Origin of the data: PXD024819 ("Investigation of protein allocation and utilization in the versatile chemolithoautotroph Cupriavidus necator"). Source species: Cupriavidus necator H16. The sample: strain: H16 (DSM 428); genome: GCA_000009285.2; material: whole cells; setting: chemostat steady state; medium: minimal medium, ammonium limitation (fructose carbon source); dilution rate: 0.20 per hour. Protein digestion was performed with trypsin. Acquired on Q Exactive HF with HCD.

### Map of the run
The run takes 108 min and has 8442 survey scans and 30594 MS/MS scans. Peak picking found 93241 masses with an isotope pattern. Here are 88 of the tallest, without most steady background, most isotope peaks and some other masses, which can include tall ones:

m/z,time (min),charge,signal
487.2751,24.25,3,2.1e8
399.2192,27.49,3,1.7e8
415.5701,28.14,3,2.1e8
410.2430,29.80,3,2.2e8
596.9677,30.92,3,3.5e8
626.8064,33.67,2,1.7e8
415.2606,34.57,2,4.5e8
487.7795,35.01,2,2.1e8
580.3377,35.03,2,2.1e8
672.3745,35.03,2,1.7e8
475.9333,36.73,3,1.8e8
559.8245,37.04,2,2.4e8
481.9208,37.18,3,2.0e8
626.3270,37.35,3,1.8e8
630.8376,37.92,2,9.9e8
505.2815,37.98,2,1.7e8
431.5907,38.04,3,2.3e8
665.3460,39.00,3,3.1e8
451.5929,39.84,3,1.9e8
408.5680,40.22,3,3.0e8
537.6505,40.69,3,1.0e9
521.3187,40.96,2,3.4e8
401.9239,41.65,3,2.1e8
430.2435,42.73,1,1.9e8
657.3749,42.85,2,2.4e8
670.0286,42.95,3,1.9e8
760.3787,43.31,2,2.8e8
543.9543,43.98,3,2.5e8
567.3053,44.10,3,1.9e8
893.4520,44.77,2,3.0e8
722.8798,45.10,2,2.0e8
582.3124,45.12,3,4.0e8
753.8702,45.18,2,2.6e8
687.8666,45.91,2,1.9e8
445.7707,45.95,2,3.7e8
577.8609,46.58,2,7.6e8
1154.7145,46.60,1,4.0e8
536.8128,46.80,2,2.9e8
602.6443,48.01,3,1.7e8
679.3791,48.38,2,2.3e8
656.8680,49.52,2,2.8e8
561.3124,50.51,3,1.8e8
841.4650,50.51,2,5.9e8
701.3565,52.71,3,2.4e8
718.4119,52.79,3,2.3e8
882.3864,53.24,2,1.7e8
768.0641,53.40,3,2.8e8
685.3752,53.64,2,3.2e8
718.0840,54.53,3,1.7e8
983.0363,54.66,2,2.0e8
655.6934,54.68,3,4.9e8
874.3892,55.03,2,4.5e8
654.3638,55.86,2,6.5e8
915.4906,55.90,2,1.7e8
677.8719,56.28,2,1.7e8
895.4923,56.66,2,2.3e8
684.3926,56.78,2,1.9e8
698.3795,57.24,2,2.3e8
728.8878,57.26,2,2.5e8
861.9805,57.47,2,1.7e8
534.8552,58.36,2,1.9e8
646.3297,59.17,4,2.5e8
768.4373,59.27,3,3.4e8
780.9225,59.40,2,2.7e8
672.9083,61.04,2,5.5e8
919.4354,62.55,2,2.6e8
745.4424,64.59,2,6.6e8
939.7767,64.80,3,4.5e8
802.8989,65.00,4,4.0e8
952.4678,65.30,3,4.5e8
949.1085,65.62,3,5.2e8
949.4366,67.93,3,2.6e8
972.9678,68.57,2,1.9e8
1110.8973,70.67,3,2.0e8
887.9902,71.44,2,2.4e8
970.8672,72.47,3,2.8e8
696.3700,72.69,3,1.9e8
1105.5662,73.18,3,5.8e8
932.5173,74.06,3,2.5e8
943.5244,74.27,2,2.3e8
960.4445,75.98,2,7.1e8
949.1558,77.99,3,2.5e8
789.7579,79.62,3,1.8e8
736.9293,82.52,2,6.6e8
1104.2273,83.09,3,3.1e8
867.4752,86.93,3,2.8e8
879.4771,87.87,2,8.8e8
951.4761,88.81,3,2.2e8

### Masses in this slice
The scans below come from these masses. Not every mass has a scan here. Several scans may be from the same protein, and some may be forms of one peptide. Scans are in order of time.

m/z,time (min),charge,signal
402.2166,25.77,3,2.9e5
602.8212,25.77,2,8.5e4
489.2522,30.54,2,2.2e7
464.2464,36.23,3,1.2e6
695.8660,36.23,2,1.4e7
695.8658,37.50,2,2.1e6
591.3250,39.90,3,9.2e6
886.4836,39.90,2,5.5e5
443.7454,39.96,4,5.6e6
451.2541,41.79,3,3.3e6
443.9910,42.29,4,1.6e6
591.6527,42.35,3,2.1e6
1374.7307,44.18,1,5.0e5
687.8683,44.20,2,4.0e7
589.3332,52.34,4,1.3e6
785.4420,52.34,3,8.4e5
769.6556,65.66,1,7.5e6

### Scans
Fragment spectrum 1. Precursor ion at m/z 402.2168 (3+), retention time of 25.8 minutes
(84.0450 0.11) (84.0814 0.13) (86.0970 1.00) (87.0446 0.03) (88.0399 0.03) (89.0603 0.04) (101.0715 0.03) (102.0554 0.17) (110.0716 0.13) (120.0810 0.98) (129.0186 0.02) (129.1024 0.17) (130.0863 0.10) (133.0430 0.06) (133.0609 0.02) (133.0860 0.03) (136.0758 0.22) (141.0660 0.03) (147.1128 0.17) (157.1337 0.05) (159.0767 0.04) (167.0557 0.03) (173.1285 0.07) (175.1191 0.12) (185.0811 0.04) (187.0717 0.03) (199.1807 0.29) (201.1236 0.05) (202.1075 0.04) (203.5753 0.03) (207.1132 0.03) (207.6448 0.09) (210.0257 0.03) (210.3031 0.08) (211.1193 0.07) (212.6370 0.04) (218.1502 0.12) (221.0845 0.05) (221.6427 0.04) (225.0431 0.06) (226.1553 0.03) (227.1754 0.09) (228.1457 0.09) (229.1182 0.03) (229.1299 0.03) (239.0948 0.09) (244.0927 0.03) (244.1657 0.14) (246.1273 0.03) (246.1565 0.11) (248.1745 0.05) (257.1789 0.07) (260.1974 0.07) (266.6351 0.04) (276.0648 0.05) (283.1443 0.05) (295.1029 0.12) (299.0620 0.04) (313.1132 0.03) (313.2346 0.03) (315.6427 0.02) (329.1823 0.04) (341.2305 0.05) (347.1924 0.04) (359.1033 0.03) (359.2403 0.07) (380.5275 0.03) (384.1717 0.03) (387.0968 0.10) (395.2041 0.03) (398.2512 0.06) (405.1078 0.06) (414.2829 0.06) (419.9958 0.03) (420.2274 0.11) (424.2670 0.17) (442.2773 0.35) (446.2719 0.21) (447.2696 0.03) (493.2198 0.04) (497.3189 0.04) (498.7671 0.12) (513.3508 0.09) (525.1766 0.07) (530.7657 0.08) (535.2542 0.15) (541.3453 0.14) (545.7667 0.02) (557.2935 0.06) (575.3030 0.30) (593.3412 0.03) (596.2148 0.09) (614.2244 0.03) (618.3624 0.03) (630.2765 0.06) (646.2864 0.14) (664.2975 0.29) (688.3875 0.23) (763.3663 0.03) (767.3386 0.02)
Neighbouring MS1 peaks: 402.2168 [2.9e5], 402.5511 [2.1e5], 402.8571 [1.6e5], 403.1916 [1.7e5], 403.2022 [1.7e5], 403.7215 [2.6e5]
Possible identities:
  ARITVEDC(+57.02)LK 99%
Explained peaks: 86.0970: immonium L/I; 442.2773: b4; 664.2975: y5; 147.1128: y1; 102.0554: immonium E; 129.1024: y1-18; 424.2670: b4-18; 535.2542: y4; 646.2864: y5-18; 541.3453: b5; 84.0814: immonium K-17; 84.0450: immonium E-18; 420.2274: y3; 130.0863: y1-17; 387.0968: internal EDC(+57.02)-18; 228.1457: b2; 513.3508: a5; 211.1193: b2-17; 260.1974: y2; 414.2829: a4; 133.0430: immonium C(cam); 405.1078: internal EDC(+57.02); 341.2305: b3; 221.6427: b4^2+; 212.6370: b4-18^2+; 313.2346: a3; 763.3663: y6; 88.0399: immonium D

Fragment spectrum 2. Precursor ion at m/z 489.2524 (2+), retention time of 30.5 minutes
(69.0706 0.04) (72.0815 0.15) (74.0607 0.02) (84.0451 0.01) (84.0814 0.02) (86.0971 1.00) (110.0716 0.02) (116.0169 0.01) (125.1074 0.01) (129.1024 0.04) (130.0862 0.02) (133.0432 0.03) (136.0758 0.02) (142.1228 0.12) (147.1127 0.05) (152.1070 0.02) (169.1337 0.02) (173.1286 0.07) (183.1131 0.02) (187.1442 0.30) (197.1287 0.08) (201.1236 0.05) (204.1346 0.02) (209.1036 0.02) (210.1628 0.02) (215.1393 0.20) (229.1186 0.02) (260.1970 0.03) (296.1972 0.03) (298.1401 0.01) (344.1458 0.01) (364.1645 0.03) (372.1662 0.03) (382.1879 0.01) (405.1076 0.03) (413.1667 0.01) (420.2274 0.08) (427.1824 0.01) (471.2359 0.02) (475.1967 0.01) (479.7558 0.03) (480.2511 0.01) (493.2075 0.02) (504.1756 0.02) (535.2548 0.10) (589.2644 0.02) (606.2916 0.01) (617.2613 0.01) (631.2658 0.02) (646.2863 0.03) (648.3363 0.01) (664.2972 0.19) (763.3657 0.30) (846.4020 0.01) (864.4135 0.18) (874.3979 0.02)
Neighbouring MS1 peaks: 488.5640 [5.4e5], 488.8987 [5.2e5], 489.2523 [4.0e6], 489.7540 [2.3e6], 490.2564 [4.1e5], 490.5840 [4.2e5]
Compared with scan 1, the neutral mass is about 227.14 Da lighter. Recurring here: scan 1's y1, y2, y3, y4, y5 and y6. Moved by the same mass: scan 1's b4 to 215.1393 (b2 here).
Possible identities:
  ITVEDC(+57.02)LK 99%
Explained peaks: 86.0971: immonium L/I; 187.1442: a2; 763.3657: y6; 215.1393: b2; 664.2972: y5; 864.4135: y7; 72.0815: immonium V; 535.2548: y4; 197.1287: b2-18; 420.2274: y3; 173.1286: internal TV-28; 201.1236: internal TV; 147.1127: y1; 129.1024: y1-18; 133.0432: immonium C(cam); 646.2863: y5-18; 296.1972: b3-18; 260.1970: y2; 405.1076: internal EDC(+57.02); 504.1756: internal VEDC(+57.02); 229.1186: internal VE; 74.0607: immonium T; 84.0814: immonium K-17; 130.0862: y1-17; 183.1131: internal TV-18; 382.1879: y6^2+; 480.2511: p-18^2+; 846.4020: y7-18; 344.1458: internal VED; 84.0451: immonium E-18
Probably mixed in: AHYVC(+57.02)LNIEC(+57.02)GK (3+), giving 204.1346: y2; 209.1036: b2; 364.1645: y3; 372.1662: b3; 471.2359: b4; 493.2075: y4; 606.2916: y5; 631.2658: b5

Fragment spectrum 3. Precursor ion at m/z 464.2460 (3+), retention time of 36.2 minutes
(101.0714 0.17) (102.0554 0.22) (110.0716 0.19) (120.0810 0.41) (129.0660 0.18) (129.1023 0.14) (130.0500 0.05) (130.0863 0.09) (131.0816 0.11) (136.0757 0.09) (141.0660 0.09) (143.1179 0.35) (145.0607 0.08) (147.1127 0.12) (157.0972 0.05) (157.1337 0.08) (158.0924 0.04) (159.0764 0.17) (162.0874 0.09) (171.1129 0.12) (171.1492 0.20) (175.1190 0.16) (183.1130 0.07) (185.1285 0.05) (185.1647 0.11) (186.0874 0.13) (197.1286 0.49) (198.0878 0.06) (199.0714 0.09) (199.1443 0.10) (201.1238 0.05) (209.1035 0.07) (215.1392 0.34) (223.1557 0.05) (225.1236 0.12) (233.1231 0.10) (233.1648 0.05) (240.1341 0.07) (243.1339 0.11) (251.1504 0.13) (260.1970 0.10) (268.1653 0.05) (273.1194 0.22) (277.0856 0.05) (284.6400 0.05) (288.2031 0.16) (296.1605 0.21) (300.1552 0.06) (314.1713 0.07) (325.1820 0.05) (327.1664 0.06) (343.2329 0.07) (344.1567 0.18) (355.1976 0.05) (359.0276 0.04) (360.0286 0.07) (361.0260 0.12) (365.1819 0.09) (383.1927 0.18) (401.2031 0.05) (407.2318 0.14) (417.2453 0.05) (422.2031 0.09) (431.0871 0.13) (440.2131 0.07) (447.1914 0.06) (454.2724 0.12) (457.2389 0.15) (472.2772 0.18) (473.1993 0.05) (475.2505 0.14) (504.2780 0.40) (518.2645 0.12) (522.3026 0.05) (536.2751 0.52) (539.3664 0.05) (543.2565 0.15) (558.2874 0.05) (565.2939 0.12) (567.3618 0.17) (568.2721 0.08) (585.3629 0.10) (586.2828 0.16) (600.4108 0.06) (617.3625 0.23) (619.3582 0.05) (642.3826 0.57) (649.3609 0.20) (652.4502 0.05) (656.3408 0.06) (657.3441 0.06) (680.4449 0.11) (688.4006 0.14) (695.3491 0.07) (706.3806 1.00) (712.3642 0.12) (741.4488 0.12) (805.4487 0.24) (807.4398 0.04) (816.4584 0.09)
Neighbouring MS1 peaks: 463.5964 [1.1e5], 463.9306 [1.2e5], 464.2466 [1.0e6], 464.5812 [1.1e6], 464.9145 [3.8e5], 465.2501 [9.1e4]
Possible identities:
  EIASGQVGIEM(+15.99)LK 99%
Explained peaks: 706.3806: y6; 642.3826: y6-64; 536.2751: y4; 215.1392: a2; 805.4487: y7; 273.1194: internal SGQ; 102.0554: a1; 296.1605: b3-18; 649.3609: y5; 344.1567: internal ASGQ; 472.2772: y4-64; 383.1927: b4-18; 101.0714: immonium Q; 586.2828: b6; 407.2318: y3; 129.1023: y1-18; 518.2645: y4-18; 741.4488: y7-64; 147.1127: y1; 225.1236: b2-18; 243.1339: b2; 585.3629: y5-64; 260.1970: y2; 130.0863: y1-17; 568.2721: b6-18; 440.2131: b5-18; 314.1713: b3; 343.2329: y3-64; 300.1552: internal GIE; 447.1914: internal GIEM(+15.99); 558.2874: a6; 325.1820: y5^2+; 401.2031: b4
Probably mixed in: RPTVILFTTTSR (3+), giving 175.1190: y1; 565.2939: y5; 567.3618: b5; 680.4449: b6; 712.3642: y6

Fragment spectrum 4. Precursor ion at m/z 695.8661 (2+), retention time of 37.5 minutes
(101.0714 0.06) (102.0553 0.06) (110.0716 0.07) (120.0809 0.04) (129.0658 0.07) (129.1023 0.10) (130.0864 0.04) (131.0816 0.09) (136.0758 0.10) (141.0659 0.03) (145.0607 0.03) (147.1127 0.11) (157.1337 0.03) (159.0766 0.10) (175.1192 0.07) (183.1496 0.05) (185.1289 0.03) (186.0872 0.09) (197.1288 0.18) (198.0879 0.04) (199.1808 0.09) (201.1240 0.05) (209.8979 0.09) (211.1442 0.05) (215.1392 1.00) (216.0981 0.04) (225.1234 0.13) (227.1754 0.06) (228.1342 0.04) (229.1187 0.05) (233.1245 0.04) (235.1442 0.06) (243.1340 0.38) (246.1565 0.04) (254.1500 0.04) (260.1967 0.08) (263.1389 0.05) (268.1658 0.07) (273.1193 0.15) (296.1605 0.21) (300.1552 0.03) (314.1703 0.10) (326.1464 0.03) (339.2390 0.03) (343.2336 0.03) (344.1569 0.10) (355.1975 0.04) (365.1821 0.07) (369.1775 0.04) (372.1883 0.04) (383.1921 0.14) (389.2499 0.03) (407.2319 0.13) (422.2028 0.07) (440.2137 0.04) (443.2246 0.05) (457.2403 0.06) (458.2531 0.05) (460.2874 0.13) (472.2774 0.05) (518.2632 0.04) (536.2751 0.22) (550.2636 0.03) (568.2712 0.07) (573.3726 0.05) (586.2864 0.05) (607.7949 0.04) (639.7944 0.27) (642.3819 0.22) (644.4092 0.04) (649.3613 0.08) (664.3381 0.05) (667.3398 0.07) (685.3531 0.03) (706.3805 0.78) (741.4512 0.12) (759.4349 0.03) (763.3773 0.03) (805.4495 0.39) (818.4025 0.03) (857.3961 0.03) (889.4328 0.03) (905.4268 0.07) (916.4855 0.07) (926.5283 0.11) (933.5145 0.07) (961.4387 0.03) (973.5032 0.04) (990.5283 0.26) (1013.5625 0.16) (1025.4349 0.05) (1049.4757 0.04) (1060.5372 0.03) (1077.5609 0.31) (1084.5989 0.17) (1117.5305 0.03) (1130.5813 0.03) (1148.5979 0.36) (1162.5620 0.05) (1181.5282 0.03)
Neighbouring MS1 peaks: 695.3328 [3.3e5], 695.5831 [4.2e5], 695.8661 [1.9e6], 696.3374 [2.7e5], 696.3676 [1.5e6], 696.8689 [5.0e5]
Same neutral mass as scan 3, at another charge. Recurring here: that scan's b6, y1, y2, y3, y4, y5, y6 and y7.
Possible identities:
  EIASGQVGIEM(+15.99)LK 99%
Explained peaks: 215.1392: a2; 706.3805: y6; 805.4495: y7; 243.1340: b2; 1148.5979: y11; 1077.5609: y10; 990.5283: y9; 642.3819: y6-64; 536.2751: y4; 296.1605: b3-18; 1084.5989: y11-64; 1013.5625: y10-64; 273.1193: internal SGQ; 383.1921: b4-18; 407.2319: y3; 225.1234: b2-18; 741.4512: y7-64; 147.1127: y1; 926.5283: y9-64; 314.1703: b3; 344.1569: internal ASGQ; 129.1023: y1-18; 159.0766: internal AS; 186.0872: internal GQ; 131.0816: internal AS-28; 649.3613: y5; 260.1967: y2; 568.2712: b6-18; 933.5145: y8; 916.4855: y8-17; 667.3398: b7-18; 101.0714: immonium Q; 102.0553: a1; 458.2531: y8-18^2+; 472.2774: y4-64; 586.2864: b6; 130.0864: y1-17; 440.2137: b5-18; 198.0879: internal ASG-18; 518.2632: y4-18; 372.1883: internal SGQV; 228.1342: internal QV; 973.5032: y9-17; 216.0981: internal ASG; 141.0659: internal AS-18; 145.0607: internal SG; 300.1552: internal GIE; 685.3531: b7; 185.1289: internal IA; 157.1337: internal IA-28; 1130.5813: y11-18; 1060.5372: y10-17; 343.2336: y3-64

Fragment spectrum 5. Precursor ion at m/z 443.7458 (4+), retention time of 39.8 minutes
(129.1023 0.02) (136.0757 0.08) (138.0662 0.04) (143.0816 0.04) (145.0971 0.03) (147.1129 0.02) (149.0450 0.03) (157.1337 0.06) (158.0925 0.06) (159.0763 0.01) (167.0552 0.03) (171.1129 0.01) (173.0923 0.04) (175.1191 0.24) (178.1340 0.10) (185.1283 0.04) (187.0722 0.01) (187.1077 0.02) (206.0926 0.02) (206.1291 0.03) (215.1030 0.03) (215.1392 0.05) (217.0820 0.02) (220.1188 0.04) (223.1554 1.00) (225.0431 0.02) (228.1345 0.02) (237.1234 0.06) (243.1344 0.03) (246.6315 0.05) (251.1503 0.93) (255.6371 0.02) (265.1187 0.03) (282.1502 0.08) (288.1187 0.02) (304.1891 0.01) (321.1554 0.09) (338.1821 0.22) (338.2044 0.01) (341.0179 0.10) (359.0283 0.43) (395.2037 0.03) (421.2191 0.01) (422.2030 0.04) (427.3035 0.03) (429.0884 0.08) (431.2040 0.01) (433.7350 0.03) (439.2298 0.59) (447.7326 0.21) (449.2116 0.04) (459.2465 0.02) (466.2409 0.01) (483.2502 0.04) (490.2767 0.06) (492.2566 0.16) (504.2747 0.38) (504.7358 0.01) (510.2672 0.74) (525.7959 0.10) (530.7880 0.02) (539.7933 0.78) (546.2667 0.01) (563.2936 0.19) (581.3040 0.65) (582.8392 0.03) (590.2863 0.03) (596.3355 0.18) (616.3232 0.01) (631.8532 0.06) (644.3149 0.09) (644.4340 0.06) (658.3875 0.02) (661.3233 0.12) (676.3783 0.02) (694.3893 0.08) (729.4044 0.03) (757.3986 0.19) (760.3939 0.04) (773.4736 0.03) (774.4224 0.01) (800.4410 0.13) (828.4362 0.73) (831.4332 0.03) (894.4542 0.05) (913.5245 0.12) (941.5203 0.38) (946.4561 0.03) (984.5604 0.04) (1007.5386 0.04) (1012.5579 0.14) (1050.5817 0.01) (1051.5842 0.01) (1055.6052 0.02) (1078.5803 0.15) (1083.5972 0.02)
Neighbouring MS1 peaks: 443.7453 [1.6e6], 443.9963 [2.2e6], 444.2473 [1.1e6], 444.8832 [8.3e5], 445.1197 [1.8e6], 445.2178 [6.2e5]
Possible identities:
  HIPNRFELALAATYR 98%
Explained peaks: 223.1554: a2; 251.1503: b2; 539.7933: b9^2+; 510.2672: y4; 581.3040: y5; 439.2298: y3; 504.2747: b8^2+; 175.1191: y1; 338.1821: y2; 447.7326: b7^2+; 757.3986: internal PNRFEL; 563.2936: y5-18; 596.3355: b10^2+; 492.2566: y4-18; 1078.5803: b9; 644.3149: internal PNRFE; 321.1554: y2-17; 136.0757: immonium Y; 282.1502: y5-18^2+; 694.3893: y6; 237.1234: internal TY-28; 157.1337: internal LA-28; 158.0925: y1-17; 631.8532: b11^2+; 246.6315: y4-18^2+; 894.4542: b7; 215.1392: internal EL-28; 220.1188: y3^2+; 143.0816: internal AA; 422.2030: y3-17; 173.0923: internal AT; 1007.5386: b8; 185.1283: internal LA; 243.1344: internal EL; 145.0971: internal AT-28; 265.1187: internal TY; 676.3783: y6-18; 255.6371: y4^2+; 530.7880: b9-18^2+; 421.2191: y3-18; 1051.5842: a9 isotope; 1050.5817: a9

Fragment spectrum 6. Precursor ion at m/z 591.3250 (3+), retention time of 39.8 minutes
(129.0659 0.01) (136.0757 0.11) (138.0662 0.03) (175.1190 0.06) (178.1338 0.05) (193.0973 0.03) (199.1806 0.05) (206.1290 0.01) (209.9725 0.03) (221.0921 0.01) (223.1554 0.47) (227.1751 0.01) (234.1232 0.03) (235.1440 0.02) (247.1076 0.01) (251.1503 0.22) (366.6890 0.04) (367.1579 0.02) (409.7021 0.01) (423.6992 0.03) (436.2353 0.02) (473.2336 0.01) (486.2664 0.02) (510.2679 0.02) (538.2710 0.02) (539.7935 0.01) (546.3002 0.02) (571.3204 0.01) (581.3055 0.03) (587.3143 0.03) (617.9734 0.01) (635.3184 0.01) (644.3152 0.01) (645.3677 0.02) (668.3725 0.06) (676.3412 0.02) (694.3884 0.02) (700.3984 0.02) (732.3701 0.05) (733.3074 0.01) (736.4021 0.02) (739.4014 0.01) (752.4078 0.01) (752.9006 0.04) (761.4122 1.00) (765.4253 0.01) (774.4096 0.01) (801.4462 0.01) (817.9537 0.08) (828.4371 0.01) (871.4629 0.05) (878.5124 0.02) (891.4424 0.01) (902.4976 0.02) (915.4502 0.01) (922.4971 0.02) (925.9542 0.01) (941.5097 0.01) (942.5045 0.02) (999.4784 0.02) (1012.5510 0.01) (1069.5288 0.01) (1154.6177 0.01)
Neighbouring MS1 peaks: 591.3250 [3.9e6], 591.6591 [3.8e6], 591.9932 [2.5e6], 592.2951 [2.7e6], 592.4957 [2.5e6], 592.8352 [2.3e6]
The same neutral mass as scan 5, in a different charge state and at about the same time. Recurring here: that scan's b2, b9^2+, y1, y4, y5 and y6.
Possible identities:
  HIPNRFELALAATYR 99%
Explained peaks: 761.4122: y13^2+; 223.1554: a2; 251.1503: b2; 136.0757: immonium Y; 817.9537: y14^2+; 175.1190: y1; 752.9006: y13-17^2+; 581.3055: y5; 510.2679: y4; 694.3884: y6; 878.5124: y8; 644.3152: internal PNRFE; 539.7935: b9^2+; 752.4078: y13-18^2+; 1154.6177: y10
Probably mixed in: LLQSGFTVHVVHVAPEVSGQVR (4+), giving 227.1751: b2; 546.3002: y5; 645.3677: y6; 774.4096: y7; 871.4629: y8; 942.5045: y9

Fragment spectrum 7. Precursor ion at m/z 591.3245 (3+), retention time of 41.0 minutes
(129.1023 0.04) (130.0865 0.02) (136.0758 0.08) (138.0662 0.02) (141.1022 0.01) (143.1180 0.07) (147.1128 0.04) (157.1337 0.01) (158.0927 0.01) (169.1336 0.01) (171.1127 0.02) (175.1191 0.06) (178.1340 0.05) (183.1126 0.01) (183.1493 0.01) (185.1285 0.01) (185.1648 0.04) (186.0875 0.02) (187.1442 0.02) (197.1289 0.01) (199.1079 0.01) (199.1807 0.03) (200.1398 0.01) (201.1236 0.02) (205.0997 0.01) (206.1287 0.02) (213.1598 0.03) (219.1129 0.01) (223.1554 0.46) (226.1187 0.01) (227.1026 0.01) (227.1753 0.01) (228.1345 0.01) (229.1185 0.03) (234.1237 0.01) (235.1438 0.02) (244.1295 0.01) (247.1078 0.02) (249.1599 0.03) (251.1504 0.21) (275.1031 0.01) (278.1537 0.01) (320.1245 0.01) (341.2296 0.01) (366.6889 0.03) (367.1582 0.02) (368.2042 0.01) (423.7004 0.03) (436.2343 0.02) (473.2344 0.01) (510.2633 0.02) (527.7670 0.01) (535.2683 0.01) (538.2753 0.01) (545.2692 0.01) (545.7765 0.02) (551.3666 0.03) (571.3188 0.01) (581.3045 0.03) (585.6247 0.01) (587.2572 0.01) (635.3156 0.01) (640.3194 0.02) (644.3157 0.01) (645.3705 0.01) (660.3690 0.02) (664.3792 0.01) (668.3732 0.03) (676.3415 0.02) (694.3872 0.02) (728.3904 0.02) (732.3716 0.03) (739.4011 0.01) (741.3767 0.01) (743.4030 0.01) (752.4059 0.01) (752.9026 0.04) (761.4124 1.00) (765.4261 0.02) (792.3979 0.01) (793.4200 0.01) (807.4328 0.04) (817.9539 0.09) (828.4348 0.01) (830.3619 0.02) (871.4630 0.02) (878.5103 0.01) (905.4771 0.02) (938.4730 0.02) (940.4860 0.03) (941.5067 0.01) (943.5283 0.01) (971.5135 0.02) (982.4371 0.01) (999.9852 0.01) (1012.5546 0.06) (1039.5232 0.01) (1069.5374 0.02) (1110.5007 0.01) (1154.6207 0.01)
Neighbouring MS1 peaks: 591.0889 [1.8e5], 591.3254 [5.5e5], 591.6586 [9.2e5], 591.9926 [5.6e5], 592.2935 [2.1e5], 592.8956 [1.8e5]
The same precursor as scan 6. The peaks in common include scan 6's y1, y4, y5, y6, y8, y10, y13^2+ and y14^2+.
Possible identities:
  HIPNRFELALAATYR 99%
Explained peaks: 761.4124: y13^2+; 223.1554: a2; 251.1504: b2; 817.9539: y14^2+; 136.0758: immonium Y; 175.1191: y1; 752.9026: y13-17^2+; 581.3045: y5; 694.3872: y6; 510.2633: y4; 1154.6207: y10; 878.5103: y8; 752.4059: y13-18^2+; 157.1337: internal LA-28; 368.2042: internal PNR; 644.3157: internal PNRFE; 244.1295: internal AAT; 158.0927: y1-17; 226.1187: internal AAT-18; 185.1285: internal LA

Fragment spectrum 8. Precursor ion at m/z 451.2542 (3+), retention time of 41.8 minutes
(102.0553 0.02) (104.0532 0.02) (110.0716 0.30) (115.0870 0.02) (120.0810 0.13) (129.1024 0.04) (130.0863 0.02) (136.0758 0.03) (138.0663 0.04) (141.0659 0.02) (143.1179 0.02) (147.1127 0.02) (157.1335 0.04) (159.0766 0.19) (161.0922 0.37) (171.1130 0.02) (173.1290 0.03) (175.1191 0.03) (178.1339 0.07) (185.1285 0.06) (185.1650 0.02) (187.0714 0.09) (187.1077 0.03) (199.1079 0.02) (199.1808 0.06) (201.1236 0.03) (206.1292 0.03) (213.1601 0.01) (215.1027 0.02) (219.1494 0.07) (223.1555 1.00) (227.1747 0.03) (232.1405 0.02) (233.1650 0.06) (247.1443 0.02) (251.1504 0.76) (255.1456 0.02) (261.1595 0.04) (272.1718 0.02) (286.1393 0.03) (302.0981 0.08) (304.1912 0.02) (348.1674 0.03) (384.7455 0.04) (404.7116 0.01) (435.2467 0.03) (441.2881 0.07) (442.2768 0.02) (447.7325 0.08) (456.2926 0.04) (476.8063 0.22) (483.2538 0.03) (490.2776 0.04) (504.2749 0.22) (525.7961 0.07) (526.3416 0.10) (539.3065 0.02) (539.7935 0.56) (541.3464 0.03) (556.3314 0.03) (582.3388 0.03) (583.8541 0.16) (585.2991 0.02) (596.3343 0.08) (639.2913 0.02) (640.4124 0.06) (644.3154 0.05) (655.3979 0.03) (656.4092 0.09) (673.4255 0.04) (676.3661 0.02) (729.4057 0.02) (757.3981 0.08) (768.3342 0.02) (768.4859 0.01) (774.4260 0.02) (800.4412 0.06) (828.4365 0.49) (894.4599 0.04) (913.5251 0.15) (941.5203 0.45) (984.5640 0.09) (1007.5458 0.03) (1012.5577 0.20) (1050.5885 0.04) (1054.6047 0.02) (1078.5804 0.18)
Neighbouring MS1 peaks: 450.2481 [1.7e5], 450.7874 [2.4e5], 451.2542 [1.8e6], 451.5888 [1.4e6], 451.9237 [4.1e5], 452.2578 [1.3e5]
Against scan 6, this peptide measures about 420.21 Da lighter. The peaks in common include that scan's b2 and b9^2+. Shifted by that mass: that scan's y5 to 161.0922 (y2 here).
Possible identities:
  HIPNRFELALAA 60%
  other 40%
Explained peaks: 223.1555: a2; 251.1504: b2; 539.7935: b9^2+; 161.0922: y2; 110.0716: immonium H; 504.2749: b8^2+; 1078.5804: b9; 120.0810: immonium F; 757.3981: internal PNRFEL; 596.3343: b10^2+; 447.7325: b7^2+; 185.1285: internal LA; 644.3154: internal PNRFE; 157.1335: internal LA-28; 1050.5885: a9; 894.4599: b7; 1007.5458: b8; 102.0553: immonium E

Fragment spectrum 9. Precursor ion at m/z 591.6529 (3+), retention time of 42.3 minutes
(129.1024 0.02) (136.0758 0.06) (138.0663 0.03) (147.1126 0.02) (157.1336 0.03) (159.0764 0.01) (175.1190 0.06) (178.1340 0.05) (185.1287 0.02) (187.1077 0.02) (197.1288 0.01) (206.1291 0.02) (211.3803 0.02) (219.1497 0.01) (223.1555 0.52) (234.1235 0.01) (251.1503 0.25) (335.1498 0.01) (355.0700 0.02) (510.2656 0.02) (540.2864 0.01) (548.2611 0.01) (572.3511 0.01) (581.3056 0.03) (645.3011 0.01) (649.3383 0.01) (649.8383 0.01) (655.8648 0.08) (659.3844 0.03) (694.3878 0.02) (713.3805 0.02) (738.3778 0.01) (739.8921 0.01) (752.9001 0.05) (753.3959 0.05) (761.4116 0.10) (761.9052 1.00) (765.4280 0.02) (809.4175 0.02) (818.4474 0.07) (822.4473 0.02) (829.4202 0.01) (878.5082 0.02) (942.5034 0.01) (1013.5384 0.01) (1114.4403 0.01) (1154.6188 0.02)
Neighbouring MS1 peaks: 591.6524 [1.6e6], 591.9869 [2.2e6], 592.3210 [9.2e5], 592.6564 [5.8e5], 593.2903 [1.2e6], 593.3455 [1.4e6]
Relative to scan 5, this peptide measures about 0.98 Da heavier. The peaks in common include scan 5's b2, y1, y4, y5 and y6. Shifted by that mass, divided by the ion's charge: scan 5's b9^2+ to 540.2864.
Possible identities:
  HIPN(+0.98)RFELALAATYR 99%
Explained peaks: 761.9052: y13^2+; 223.1555: a2; 251.1503: b2; 655.8648: y11^2+; 818.4474: y14^2+; 136.0758: immonium Y; 175.1190: y1; 753.3959: y13-17^2+; 752.9001: y13-18^2+; 581.3056: y5; 157.1336: internal LA-28; 713.3805: y12^2+; 878.5082: y8; 765.4280: y7; 185.1287: internal LA; 510.2656: y4; 1154.6188: y10; 694.3878: y6; 645.3011: internal PN(+0.98)RFE; 540.2864: b9^2+

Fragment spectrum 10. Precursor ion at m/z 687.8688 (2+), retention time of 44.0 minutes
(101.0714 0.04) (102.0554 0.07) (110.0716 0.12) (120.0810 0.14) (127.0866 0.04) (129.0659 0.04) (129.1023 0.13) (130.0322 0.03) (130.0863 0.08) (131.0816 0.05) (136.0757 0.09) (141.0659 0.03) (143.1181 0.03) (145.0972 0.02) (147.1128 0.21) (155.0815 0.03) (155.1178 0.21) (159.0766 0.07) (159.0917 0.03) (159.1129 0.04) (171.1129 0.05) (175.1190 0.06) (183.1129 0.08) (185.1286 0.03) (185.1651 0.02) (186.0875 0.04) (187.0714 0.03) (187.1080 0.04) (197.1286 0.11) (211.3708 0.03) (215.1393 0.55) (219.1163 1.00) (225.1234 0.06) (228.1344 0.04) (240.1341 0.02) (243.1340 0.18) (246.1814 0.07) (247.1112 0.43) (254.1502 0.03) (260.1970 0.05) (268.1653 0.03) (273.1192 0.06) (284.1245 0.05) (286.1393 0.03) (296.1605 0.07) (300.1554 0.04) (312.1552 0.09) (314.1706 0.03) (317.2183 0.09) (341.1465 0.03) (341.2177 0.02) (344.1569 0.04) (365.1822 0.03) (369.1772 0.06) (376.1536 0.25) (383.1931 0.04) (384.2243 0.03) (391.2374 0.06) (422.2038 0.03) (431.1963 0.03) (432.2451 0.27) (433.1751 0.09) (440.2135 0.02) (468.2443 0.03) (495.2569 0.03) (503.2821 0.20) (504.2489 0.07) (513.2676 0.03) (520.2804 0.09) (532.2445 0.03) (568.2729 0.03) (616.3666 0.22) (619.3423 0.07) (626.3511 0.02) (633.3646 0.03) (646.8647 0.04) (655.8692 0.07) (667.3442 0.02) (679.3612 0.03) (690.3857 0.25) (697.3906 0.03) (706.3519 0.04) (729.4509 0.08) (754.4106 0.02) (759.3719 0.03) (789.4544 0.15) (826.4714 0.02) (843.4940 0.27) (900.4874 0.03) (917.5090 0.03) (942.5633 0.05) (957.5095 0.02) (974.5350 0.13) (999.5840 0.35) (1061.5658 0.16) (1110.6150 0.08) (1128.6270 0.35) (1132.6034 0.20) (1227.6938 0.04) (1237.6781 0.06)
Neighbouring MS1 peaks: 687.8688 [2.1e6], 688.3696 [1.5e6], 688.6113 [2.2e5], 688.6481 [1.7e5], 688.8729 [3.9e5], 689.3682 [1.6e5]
Relative to scan 3, the neutral mass is about 15.99 Da lighter. Shared peaks include scan 3's b2, b3, y1 and y2. Shifted by that mass: that scan's y3 to 391.2374, y4 to 520.2804, y5 to 633.3646, y6 to 690.3857, y7 to 789.4544.
Possible identities:
  EIASGQVGIEMLK 99%
Explained peaks: 215.1393: a2; 690.3857: y6; 147.1128: y1; 1132.6034: y11; 243.1340: b2; 1061.5658: y10; 789.4544: y7; 974.5350: y9; 129.1023: y1-18; 520.2804: y4; 130.0863: y1-17; 102.0554: a1; 296.1605: b3-18; 225.1234: b2-18; 273.1192: internal SGQ; 391.2374: y3; 260.1970: y2; 101.0714: immonium Q; 383.1931: b4-18; 344.1569: internal ASGQ; 300.1554: internal GIE; 917.5090: y8; 431.1963: internal GIEM; 633.3646: y5; 314.1706: b3; 900.4874: y8-17; 568.2729: b6-18; 679.3612: p-17^2+; 667.3442: b7-18; 957.5095: y9-17; 440.2135: b5-18

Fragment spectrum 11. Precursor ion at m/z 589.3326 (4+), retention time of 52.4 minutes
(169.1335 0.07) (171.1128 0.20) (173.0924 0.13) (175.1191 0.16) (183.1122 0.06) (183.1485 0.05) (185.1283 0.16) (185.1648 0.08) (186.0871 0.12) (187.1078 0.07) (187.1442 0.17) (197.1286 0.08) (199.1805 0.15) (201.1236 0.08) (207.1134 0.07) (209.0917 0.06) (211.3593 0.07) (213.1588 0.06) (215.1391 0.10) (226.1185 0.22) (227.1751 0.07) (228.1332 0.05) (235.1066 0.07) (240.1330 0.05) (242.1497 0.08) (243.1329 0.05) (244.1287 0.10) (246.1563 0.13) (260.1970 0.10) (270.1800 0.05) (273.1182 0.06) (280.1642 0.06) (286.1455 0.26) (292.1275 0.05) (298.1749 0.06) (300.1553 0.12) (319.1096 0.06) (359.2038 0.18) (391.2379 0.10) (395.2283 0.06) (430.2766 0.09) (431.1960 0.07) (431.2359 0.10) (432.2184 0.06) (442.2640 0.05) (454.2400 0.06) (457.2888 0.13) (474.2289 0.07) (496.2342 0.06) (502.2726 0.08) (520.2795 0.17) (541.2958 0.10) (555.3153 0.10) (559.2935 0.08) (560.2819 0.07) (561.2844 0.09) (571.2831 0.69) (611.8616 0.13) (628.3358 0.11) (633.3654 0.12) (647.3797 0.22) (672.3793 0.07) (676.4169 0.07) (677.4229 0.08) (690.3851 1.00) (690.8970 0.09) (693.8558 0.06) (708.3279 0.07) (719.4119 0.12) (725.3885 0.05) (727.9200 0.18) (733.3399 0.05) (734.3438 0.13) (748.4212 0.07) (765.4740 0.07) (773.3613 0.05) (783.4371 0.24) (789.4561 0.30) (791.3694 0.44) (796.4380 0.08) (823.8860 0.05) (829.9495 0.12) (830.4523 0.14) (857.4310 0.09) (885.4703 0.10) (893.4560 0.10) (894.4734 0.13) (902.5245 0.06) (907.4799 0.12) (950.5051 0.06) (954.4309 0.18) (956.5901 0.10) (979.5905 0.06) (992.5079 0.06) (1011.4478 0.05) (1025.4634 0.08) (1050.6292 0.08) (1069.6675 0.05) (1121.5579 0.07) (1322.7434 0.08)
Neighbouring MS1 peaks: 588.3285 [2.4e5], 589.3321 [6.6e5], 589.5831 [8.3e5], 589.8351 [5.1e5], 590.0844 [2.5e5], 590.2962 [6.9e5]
Against scan 10, this peptide measures about 979.58 Da heavier. Shared peaks include scan 10's y2, y3, y4, y5, y6 and y7.
Possible identities:
  DKPTVVALREIASGQVGIEMLK 99%
Explained peaks: 690.3851: y6; 789.4561: y7; 783.4371: b15^2+; 226.1185: b2-18; 647.3797: b12^2+; 520.2795: y4; 611.8616: b11^2+; 719.4119: b14^2+; 633.3654: y5; 300.1553: internal GIE; 260.1970: y2; 244.1287: b2; 555.3153: b10^2+; 541.2958: b5; 391.2379: y3; 690.8970: b13^2+; 502.2726: y4-18; 672.3793: y6-18; 431.1960: internal GIEM; 280.1642: internal PTV-18; 298.1749: internal PTV; 273.1182: internal SGQ; 395.2283: y7^2+; 270.1800: internal VVA
Probably mixed in: TALGVVMAAYGYPDSPR (3+), giving 173.0924: b2; 175.1191: y1; 359.2038: y3; 442.2640: b5; 474.2289: y4; 571.2831: y5; 734.3438: y6; 791.3694: y7; 954.4309: y8; 1025.4634: y9

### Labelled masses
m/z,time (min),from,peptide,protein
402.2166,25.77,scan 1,ARITVEDC(+57.02)LK,rpoZ
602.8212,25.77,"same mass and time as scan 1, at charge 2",ARITVEDC(+57.02)LK,rpoZ
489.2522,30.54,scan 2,ITVEDC(+57.02)LK,rpoZ
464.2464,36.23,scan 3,EIASGQVGIEM(+15.99)LK,rpoZ
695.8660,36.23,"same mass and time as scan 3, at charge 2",EIASGQVGIEM(+15.99)LK,rpoZ
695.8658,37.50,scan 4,EIASGQVGIEM(+15.99)LK,rpoZ
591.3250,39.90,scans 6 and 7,HIPNRFELALAATYR,rpoZ
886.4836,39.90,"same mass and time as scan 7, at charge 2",HIPNRFELALAATYR,rpoZ
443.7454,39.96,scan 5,HIPNRFELALAATYR,rpoZ
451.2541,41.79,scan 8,HIPNRFELALAA (uncertain),"rpoZ, if the peptide is right"
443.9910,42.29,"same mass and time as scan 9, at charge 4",HIPN(+0.98)RFELALAATYR,rpoZ
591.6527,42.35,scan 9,HIPN(+0.98)RFELALAATYR,rpoZ
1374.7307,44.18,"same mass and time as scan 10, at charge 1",EIASGQVGIEMLK,rpoZ
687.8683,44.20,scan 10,EIASGQVGIEMLK,rpoZ
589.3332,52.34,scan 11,DKPTVVALREIASGQVGIEMLK,rpoZ
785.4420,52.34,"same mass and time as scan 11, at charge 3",DKPTVVALREIASGQVGIEMLK,rpoZ
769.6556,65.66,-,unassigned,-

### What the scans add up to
- Scans 1, 2, 3, 4, 5, 6, 7, 9, 10 and 11: 5 peptides of DNA-directed RNA polymerase subunit omega (rpoZ, Q0KD22). These scans cover residues 2-26 and 42-63 of its 67 residues. Scan 8 may belong here too.